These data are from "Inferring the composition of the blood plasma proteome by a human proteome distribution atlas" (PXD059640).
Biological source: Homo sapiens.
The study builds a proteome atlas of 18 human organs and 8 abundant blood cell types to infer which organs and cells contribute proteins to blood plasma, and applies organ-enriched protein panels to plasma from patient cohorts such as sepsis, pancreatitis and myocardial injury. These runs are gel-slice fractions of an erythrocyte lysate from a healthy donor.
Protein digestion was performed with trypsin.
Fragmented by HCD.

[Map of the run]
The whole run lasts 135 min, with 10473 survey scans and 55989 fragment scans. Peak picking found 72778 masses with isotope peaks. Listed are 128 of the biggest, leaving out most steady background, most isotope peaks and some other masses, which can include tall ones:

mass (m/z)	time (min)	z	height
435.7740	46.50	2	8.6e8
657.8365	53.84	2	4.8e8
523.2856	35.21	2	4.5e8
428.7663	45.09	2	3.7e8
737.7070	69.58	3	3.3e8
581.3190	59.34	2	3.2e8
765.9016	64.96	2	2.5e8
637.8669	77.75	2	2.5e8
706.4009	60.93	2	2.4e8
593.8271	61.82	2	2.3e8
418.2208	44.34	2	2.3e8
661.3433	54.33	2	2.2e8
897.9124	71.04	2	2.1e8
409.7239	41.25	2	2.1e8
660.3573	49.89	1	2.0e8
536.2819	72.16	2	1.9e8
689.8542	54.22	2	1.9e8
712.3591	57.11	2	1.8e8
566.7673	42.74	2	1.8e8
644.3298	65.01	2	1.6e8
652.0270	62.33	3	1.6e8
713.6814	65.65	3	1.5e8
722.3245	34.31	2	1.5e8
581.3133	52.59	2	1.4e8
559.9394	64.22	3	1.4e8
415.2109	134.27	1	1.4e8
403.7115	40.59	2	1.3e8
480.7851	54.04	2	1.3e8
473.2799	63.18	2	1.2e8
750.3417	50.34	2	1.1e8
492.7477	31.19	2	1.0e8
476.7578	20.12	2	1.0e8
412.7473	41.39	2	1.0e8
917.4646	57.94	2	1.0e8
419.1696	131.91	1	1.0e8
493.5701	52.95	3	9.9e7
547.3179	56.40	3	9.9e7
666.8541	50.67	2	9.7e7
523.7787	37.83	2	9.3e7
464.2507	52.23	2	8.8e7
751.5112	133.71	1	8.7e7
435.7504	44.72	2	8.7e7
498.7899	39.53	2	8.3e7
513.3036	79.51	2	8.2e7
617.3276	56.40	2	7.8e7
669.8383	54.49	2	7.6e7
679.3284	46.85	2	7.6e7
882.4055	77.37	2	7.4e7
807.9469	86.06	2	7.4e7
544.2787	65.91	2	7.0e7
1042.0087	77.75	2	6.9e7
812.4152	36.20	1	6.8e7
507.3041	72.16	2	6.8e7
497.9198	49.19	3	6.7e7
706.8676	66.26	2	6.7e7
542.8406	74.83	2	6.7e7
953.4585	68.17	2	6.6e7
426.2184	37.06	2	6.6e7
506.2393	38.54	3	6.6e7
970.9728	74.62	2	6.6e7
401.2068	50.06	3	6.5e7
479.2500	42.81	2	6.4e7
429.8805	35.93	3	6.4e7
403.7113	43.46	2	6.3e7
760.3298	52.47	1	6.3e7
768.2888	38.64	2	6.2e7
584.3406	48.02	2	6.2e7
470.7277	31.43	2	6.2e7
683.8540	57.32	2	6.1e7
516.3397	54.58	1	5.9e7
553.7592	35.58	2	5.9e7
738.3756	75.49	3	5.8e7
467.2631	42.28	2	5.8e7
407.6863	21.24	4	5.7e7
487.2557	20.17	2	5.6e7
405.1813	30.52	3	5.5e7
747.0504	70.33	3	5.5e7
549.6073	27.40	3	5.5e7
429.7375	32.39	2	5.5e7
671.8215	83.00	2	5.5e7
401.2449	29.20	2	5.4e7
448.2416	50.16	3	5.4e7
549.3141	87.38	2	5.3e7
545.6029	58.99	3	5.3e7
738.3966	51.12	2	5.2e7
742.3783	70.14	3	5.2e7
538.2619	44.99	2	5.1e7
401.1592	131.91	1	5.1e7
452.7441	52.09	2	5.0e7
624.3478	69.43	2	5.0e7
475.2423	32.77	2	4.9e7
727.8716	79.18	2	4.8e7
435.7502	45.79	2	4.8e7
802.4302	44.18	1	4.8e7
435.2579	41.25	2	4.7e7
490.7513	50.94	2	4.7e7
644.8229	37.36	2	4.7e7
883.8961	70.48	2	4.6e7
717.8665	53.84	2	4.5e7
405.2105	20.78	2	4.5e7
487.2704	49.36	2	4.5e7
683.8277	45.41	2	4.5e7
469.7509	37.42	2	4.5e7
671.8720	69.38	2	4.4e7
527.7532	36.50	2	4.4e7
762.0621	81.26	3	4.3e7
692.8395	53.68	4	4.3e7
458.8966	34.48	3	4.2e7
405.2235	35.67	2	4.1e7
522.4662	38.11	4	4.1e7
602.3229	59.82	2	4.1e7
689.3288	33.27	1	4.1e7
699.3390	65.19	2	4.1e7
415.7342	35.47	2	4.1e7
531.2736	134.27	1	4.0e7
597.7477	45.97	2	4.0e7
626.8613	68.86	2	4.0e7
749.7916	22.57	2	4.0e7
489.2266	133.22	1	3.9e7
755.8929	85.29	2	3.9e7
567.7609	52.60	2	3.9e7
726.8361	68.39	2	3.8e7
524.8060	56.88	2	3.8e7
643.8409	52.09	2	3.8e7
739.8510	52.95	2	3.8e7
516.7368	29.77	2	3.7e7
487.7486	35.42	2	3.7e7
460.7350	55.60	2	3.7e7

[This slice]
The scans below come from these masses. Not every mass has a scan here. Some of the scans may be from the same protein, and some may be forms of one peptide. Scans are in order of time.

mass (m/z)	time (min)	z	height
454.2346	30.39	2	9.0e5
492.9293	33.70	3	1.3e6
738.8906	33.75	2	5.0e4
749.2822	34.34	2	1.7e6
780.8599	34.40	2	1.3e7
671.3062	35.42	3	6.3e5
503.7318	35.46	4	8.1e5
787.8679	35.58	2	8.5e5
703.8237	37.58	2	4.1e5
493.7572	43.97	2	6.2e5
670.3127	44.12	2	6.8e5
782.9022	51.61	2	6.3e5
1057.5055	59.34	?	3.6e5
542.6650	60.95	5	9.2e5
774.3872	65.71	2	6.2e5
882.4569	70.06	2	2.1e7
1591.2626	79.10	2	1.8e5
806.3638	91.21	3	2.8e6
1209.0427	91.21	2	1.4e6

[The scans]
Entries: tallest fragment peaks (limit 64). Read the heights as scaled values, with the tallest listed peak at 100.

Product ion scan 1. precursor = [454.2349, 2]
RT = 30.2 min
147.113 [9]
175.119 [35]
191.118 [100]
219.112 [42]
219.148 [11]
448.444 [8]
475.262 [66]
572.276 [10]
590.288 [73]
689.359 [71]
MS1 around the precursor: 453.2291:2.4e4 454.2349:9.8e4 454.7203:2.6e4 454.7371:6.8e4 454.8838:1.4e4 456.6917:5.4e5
Potential peptides:
1. AFVDTAQR: 0.99
Fragment annotation:
a2 191.118
y5 590.288
y6 689.359
y4 475.262
b2 219.112
y1 175.119
y5-H2O 572.276

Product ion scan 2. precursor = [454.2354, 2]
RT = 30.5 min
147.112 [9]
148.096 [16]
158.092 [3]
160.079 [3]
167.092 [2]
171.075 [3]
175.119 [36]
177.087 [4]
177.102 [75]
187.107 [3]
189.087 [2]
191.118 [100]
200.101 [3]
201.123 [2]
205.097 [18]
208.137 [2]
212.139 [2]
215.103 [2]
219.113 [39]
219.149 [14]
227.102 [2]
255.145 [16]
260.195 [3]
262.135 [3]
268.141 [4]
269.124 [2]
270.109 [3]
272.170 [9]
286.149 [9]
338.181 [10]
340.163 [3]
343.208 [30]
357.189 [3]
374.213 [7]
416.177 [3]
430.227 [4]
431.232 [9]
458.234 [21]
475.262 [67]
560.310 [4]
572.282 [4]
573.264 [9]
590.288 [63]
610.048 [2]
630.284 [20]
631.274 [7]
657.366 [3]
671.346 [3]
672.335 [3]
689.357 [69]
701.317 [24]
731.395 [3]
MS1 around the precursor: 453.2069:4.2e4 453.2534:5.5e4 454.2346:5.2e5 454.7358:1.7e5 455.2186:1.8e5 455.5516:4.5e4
The same precursor as scan 1 and at about the same time. The peaks in common include that scan's b2, y1, y4, y5 and y6.
Potential peptides:
1. AFVDTAQR: 0.99
Fragment annotation:
a2 191.118
y6 689.357
y4 475.262
y5 590.288
b2 219.113
y1 175.119
y4-NH3 458.234
y2-NH3 286.149
y5-NH3 573.264
y3 374.213
y5-H2O 572.282
internal DTAQ 416.177
y6-H2O 671.346
y1-NH3 158.092
internal AQ 200.101
y3-NH3 357.189
y6-NH3 672.335
internal VD-CO 187.107
internal VD 215.103

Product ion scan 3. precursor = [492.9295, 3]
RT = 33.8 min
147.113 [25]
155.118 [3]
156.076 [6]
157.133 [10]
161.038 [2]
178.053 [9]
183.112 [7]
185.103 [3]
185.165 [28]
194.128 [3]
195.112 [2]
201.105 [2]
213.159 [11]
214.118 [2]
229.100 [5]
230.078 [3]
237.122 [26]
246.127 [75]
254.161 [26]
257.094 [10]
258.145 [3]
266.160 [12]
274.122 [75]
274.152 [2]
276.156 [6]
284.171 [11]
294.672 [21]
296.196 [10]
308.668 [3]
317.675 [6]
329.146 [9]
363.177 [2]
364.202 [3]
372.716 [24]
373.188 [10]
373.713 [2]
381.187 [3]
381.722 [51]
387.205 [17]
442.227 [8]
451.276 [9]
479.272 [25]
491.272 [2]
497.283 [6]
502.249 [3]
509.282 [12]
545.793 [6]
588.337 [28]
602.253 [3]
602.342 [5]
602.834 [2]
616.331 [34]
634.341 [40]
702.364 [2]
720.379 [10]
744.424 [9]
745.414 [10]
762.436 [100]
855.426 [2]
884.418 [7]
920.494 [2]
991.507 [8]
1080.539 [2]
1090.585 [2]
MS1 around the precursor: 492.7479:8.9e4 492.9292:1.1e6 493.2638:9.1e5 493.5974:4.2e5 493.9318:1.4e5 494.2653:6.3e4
Potential peptides:
1. IC[Carbamidomethyl]LVNDPRPQHK: 0.99
Fragment annotation:
y6 762.436
b2 274.122
a2 246.127
y6++ 381.722
internal PRPQH 616.331
internal LV-CO 185.165
internal PR 254.161
y1 147.113
internal PRPQ 479.272
b3 387.205
y4 509.282
y2-H2O 266.160
internal LV 213.159
y2 284.171
y6-NH3 745.414
internal C[Carbamidomethyl]LV 373.188
internal VND 329.146
internal LVND 442.227
y8 991.507
y9++ 545.793
internal ND 230.078
internal VN 214.118
y4-H2O 491.272
internal PQH 363.177

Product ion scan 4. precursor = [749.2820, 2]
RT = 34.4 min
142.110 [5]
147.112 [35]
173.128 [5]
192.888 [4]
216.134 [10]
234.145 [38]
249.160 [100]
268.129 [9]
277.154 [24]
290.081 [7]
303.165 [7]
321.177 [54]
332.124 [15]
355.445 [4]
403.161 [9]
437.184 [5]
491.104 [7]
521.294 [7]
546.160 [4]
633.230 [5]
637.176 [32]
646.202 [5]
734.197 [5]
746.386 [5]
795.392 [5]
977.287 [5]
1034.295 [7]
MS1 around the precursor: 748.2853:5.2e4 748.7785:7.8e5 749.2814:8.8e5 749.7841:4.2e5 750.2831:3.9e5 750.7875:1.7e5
Potential peptides: none found

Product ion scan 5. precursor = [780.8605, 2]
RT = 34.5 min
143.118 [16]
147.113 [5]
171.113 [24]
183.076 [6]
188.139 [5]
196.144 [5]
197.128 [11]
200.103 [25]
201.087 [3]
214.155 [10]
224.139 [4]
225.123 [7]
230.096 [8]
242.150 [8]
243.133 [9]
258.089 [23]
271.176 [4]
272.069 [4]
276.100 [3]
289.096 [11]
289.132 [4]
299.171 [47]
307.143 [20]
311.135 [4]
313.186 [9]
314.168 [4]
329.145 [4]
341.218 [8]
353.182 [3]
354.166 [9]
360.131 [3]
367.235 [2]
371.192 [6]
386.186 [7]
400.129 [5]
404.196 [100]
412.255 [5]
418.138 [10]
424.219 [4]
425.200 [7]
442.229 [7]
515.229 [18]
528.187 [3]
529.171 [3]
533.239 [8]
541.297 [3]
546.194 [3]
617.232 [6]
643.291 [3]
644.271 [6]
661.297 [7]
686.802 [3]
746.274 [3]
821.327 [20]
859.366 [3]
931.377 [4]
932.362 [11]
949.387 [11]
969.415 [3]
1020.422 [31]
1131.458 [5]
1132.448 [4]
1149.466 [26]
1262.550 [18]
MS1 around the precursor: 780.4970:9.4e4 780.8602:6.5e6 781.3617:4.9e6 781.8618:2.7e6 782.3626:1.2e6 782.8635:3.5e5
Potential peptides:
1. VAQLEAQC[Carbamidomethyl]QEPC[Carbamidomethyl]K: 0.99
Fragment annotation:
y3 404.196
b3 299.171
y8 1020.422
y9 1149.466
internal AQ 200.103
b2 171.113
internal PC[Carbamidomethyl] 258.089
y2 307.143
y6 821.327
y10 1262.550
y4-H2O 515.229
a2 143.118
y7-NH3 932.362
y7 949.387
internal QC[Carbamidomethyl] 289.096
internal C[Carbamidomethyl]QE 418.138
internal QL-CO 214.155
internal AQL 313.186
internal LE 243.133
y4 533.239
internal PC[Carbamidomethyl]-CO 230.096
internal QL 242.150
internal LE-H2O 225.123
y5 661.297
internal AQLE 442.229
y3-H2O 386.186
internal EA-H2O 183.076
internal QLE 371.192
y5-NH3 644.271
internal C[Carbamidomethyl]QE-H2O 400.129
y9-H2O 1131.458
y1 147.113
b4 412.255
internal EAQ-H2O 311.135
y9-NH3 1132.448
internal LEA 314.168
a3 271.176
y2-H2O 289.132
y7-H2O 931.377
internal EAQ 329.145
internal QLE-H2O 353.182
b5 541.297
y11-H2O++ 686.802
internal QC[Carbamidomethyl]QE 546.194
internal EA 201.087
y5-H2O 643.291
internal AQC[Carbamidomethyl] 360.131

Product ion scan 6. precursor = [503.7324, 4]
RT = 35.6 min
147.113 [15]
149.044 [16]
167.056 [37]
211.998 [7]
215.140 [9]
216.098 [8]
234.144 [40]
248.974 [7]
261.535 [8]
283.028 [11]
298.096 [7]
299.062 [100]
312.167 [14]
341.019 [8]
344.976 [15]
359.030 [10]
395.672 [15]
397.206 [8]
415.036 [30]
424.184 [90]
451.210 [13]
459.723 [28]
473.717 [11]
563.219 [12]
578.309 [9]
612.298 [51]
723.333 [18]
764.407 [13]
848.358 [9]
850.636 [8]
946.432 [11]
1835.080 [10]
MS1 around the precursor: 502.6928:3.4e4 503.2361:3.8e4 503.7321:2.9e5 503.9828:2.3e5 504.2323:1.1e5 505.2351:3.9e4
Potential peptides:
1. C[Carbamidomethyl]HAGHLNGVYYQGGTYSK: 0.99
Fragment annotation:
b8++ 424.184
y6 612.298
y2 234.144
y7-NH3 723.333
b7++ 395.672
y1 147.113
b5 563.219
b9++ 473.717
b9 946.432
internal GGT 216.098
y3 397.206
b2 298.096

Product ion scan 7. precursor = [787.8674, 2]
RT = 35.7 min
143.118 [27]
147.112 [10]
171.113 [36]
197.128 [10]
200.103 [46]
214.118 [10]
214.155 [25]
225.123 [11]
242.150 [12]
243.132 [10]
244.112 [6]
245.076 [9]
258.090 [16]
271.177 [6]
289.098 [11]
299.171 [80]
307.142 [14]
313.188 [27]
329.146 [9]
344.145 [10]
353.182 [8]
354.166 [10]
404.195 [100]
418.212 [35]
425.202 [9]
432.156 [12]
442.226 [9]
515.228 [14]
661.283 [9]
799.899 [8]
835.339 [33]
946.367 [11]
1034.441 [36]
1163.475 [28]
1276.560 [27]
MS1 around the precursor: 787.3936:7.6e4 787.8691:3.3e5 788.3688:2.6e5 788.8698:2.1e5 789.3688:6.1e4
Compared with scan 5, the neutral mass is about 14.01 Da heavier. Shared peaks include scan 5's b2, b3, y1, y2 and y3. Moved by the same mass: scan 5's y6 to 835.339, y8 to 1034.441, y9 to 1163.475, y10 to 1276.560.
Potential peptides:
1. VAQLEAQC[Carbamidomethyl]QE[Methyl]PC[Carbamidomethyl]K: 0.80
Fragment annotation:
y3 404.195
b3 299.171
internal AQ 200.103
b2 171.113
y8 1034.441
y6 835.339
y9 1163.475
y10 1276.560
a2 143.118
internal AQL 313.188
internal QL-CO 214.155
internal PC[Carbamidomethyl] 258.090
y2 307.142
internal C[Carbamidomethyl]QE[Methyl] 432.156
internal QL 242.150
internal QC[Carbamidomethyl] 289.098
internal LE-H2O 225.123
y7-NH3 946.367
y1 147.112
internal LE 243.132
internal EAQ 329.146
internal AQLE 442.226
a3 271.177

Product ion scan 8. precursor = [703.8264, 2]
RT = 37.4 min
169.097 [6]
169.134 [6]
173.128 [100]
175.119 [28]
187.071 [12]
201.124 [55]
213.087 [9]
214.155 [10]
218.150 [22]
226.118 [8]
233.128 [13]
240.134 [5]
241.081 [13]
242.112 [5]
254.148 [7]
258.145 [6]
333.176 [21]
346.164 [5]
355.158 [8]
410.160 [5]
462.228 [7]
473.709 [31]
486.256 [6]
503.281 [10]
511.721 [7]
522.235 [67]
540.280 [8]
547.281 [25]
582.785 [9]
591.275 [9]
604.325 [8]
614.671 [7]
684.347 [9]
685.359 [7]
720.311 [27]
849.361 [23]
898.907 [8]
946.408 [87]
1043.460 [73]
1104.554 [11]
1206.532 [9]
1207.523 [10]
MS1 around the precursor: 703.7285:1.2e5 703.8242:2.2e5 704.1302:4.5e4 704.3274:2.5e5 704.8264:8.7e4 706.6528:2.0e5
Potential peptides:
1. TVYPPEEETGER: 0.99
Fragment annotation:
a2 173.128
y8 946.408
y9 1043.460
y9++ 522.235
b2 201.124
y8++ 473.709
y1 175.119
y6 720.311
y7 849.361
internal GE 187.071
y5 591.275
y10 1206.532
b5-H2O 540.280
y4 462.228

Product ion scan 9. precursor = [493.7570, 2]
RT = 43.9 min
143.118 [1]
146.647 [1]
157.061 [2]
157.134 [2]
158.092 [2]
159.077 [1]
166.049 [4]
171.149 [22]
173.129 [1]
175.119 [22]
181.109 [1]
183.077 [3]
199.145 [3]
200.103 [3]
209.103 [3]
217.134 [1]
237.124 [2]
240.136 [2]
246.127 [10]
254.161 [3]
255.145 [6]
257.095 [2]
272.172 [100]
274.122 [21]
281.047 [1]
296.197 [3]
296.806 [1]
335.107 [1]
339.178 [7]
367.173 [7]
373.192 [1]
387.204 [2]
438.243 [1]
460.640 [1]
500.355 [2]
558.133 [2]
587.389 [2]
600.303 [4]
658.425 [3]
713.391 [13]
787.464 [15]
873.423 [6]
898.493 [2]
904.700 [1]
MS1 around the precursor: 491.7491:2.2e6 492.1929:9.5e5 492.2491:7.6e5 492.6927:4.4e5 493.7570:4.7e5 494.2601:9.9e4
Compared with scan 3, the neutral mass is about 490.27 Da lighter. Shared peaks include that scan's b2 and b3. Moved by the same mass: that scan's y6 to 272.172 (y2 here).
Potential peptides:
1. IC[Carbamidomethyl]LVNDPR: 0.99
Fragment annotation:
y2 272.172
y1 175.119
b2 274.122
y6 713.391
a2 246.127
y2-NH3 255.145
y7 873.423
y5 600.303
y2-H2O 254.161
b3 387.204
y1-NH3 158.092
internal C[Carbamidomethyl]LV 373.192

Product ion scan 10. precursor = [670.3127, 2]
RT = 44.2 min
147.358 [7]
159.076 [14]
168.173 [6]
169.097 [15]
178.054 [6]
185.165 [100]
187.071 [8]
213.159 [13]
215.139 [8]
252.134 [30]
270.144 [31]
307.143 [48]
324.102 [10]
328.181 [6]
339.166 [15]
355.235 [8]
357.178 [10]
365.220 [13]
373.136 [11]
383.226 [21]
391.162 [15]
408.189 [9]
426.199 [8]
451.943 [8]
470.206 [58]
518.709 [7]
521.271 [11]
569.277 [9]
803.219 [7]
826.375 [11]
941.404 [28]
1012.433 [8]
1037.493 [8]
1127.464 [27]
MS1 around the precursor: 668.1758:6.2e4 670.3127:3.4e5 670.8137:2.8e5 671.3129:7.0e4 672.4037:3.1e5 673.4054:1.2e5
Potential peptides:
1. IVDNFDDM[Oxidation]NLK: 0.50
Fragment annotation:
a2 185.165
y9 1127.464
b2 213.159
y4 521.271
y8 1012.433
b3 328.181

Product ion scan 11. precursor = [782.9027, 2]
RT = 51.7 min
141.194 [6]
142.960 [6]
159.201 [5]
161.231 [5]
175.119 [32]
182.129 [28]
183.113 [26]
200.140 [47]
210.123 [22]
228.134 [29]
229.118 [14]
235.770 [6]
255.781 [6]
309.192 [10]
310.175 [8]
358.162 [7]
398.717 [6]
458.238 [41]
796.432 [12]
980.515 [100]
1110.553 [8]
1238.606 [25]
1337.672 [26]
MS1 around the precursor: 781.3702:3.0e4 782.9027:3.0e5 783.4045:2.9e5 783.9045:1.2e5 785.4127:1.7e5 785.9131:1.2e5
Potential peptides:
1. QVVEEPSPQLPADR: 0.90
Fragment annotation:
y9 980.515
a2 200.140
y4 458.238
y1 175.119
b2 228.134
y12 1337.672
y11 1238.606
b2-H2O 210.123
internal VE 229.118
y7 796.432
b3-H2O 309.192
b3-NH3 310.175
internal VEE 358.162
y7++ 398.717

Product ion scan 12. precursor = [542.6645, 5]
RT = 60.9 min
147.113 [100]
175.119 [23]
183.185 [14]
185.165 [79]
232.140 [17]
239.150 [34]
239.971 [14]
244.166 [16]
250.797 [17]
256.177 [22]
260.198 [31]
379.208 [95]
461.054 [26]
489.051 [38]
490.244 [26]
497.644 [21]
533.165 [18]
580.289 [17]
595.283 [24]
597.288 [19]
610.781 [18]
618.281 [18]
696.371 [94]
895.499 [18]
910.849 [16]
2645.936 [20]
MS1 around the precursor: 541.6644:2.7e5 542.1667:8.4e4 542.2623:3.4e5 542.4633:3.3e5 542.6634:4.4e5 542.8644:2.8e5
Potential peptides: no reliable match

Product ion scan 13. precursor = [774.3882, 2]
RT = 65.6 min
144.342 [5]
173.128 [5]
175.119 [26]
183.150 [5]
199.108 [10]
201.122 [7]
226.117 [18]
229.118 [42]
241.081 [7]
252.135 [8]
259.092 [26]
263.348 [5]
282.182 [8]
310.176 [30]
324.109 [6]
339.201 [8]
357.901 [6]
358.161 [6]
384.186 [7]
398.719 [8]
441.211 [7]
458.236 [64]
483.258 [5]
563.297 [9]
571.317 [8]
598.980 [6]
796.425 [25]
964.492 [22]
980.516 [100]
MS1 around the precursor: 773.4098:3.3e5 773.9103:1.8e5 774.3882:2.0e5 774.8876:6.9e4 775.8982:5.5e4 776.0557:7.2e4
Relative to scan 11, this peptide measures about 17.03 Da lighter. The peaks in common include scan 11's y1, y4, y7, y7++ and y9.
Potential peptides:
1. [Gln->pyro-Glu]-QVVEEPSPQLPADR: 0.90
Fragment annotation:
y9 980.516
y4 458.236
internal VE 229.118
b3 310.176
internal EE 259.092
y1 175.119
y7 796.425
internal PQ 226.117
y7++ 398.719
a3 282.182
y5 571.317
internal PQL 339.201
y4-NH3 441.211
internal EE-H2O 241.081
internal VE-CO 201.122
internal VEE 358.161

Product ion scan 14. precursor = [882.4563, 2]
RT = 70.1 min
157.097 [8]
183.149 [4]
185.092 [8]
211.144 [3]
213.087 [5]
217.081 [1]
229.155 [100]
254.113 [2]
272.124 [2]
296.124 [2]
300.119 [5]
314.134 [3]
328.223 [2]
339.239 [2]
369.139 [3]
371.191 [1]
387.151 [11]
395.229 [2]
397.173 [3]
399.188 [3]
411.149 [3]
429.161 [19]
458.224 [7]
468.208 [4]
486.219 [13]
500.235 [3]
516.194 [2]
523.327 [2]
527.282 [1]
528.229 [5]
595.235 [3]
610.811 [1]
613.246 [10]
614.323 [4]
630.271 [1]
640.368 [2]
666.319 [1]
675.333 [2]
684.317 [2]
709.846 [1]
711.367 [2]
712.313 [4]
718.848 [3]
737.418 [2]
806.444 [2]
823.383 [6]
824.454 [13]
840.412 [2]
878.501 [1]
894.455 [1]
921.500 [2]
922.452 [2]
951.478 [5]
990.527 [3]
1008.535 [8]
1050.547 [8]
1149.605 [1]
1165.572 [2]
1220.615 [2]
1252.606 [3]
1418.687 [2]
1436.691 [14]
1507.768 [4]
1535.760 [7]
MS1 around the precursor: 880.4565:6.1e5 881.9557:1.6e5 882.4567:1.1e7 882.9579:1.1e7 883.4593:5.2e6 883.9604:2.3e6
Potential peptides:
1. SPSDVKPLPSPDTDVPL: 0.99
Fragment annotation:
y2 229.155
internal PDTD 429.161
b14 1436.691
b8 824.454
b5 486.219
b4 387.151
internal PSPDTD 613.246
b2 185.092
b10 1008.535
a2 157.097
a5 458.224
b15 1535.760
internal PD 213.087
internal PSD 300.119
internal PDTDV 528.229
a15 1507.768
b5-H2O 468.208
y2-H2O 211.144
b10-H2O 990.527
internal PDT 314.134
b4-H2O 369.139
internal PSDV 399.188
internal PSPD 397.173
b14++ 718.848
y9-H2O 922.452
b8-H2O 806.444
b7 711.367
internal KPL 339.239
b9 921.500
b14-H2O 1418.687
internal PLPS 395.229
internal PDT-H2O 296.124
b12 1220.615
b3-H2O 254.113
b3 272.124
y3 328.223
internal PSDVK 527.282
b14-H2O++ 709.846
b12++ 610.811
internal DT 217.081

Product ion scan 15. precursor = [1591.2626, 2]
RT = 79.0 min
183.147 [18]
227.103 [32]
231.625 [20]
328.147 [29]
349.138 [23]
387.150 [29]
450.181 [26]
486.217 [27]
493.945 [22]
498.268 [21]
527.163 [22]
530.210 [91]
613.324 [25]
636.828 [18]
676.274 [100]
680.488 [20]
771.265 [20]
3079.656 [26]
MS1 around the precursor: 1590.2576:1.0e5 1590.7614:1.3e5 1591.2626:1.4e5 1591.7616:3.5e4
Potential peptides:
1. SPSDVKPLPSPDTDVPLSSVEIENPETSDQ picked at isotope +2: 0.60
Fragment annotation:
y6 676.274
internal PETSD 530.210
b4 387.150
internal PET 328.147
b5 486.217
y4 450.181
y3 349.138

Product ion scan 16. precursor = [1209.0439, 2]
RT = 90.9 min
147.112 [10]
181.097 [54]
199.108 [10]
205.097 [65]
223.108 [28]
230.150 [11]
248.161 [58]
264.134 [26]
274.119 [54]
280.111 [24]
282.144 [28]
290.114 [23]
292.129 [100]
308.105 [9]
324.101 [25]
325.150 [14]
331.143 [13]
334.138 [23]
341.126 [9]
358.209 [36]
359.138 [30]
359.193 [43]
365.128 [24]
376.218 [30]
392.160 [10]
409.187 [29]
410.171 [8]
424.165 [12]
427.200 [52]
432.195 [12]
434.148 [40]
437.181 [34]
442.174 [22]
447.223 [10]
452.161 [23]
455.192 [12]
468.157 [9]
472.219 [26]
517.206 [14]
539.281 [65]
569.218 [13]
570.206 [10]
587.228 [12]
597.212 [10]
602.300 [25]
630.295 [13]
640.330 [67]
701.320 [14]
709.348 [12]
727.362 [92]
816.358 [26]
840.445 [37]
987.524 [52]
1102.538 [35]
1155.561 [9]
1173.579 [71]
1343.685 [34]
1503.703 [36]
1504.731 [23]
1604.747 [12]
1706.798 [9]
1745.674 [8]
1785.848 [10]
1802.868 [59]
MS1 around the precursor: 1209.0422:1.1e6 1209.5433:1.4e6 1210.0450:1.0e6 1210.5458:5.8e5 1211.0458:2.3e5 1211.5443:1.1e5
Potential peptides:
1. FGSYC[Carbamidomethyl]PTTC[Carbamidomethyl]GIADFLSTYQTK: 0.99
Fragment annotation:
b3 292.129
y6 727.362
y10 1173.579
y5 640.330
b2 205.097
y4 539.281
y16 1802.868
y2 248.161
internal PT-H2O 181.097
b3-H2O 274.119
a4 427.200
y3-NH3 359.193
y7 840.445
y3-H2O 358.209
y13 1503.703
y9 1102.538
y12 1343.685
b4-H2O 437.181
internal C[Carbamidomethyl]PT 359.138
y3 376.218
a3 264.134
internal YC[Carbamidomethyl] 324.101
internal ADF 334.138
internal PTTC[Carbamidomethyl]G 517.206
internal PTTC[Carbamidomethyl]GI 630.295
internal C[Carbamidomethyl]GI 331.143
y6-H2O 709.348
b4 455.192
y14 1604.747
y2-H2O 230.150
b5-H2O 597.212
internal IADF 447.223
internal PT 199.108
y16-NH3 1785.848
y1 147.112
y10-H2O 1155.561
internal C[Carbamidomethyl]PT-H2O 341.126
internal GSYC[Carbamidomethyl] 468.157

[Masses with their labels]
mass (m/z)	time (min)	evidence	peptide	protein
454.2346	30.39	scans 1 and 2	AFVDTAQR	BLMH
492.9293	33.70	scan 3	IC[Carbamidomethyl]LVNDPRPQHK	BLMH
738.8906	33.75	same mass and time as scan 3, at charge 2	IC[Carbamidomethyl]LVNDPRPQHK	BLMH
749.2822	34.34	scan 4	unassigned	-
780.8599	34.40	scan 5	VAQLEAQC[Carbamidomethyl]QEPC[Carbamidomethyl]K	FGG
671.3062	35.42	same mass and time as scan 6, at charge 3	C[Carbamidomethyl]HAGHLNGVYYQGGTYSK	FGG
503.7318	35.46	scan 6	C[Carbamidomethyl]HAGHLNGVYYQGGTYSK	FGG
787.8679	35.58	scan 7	VAQLEAQC[Carbamidomethyl]QE[Methyl]PC[Carbamidomethyl]K (uncertain)	FGG, if the peptide is right
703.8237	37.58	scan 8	TVYPPEEETGER	GYPA
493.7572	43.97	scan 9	IC[Carbamidomethyl]LVNDPR	BLMH
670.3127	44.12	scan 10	IVDNFDDM[Oxidation]NLK (only a guess)	EIF4A2, if the peptide is right
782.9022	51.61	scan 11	QVVEEPSPQLPADR	MAP2K3
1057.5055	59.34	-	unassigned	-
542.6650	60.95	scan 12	unassigned	-
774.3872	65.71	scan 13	[Gln->pyro-Glu]-QVVEEPSPQLPADR	MAP2K3
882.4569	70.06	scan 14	SPSDVKPLPSPDTDVPL	GYPA
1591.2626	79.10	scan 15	SPSDVKPLPSPDTDVPLSSVEIENPETSDQ picked at isotope +2 (uncertain)	GYPA, if the peptide is right
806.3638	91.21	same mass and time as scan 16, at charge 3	FGSYC[Carbamidomethyl]PTTC[Carbamidomethyl]GIADFLSTYQTK	FGG
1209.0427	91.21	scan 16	FGSYC[Carbamidomethyl]PTTC[Carbamidomethyl]GIADFLSTYQTK	FGG

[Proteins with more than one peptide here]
- Scans 1, 2, 3 and 9: 3 peptides of Bleomycin hydrolase (BLMH, Q13867). These scans cover residues 117-124 and 268-279 of its 455 residues.
- Scans 5, 6 and 16: 3 peptides of Fibrinogen gamma chain (FGG, P02679). These scans cover residues 41-61, 154-166 and 365-382 of its 453 residues. Scan 7 may belong here too.
- Scans 8 and 14: 2 peptides of Glycophorin-A (GYPA, P02724). These scans cover residues 69-80 and 121-137 of its 150 residues. Scan 15 may belong here too.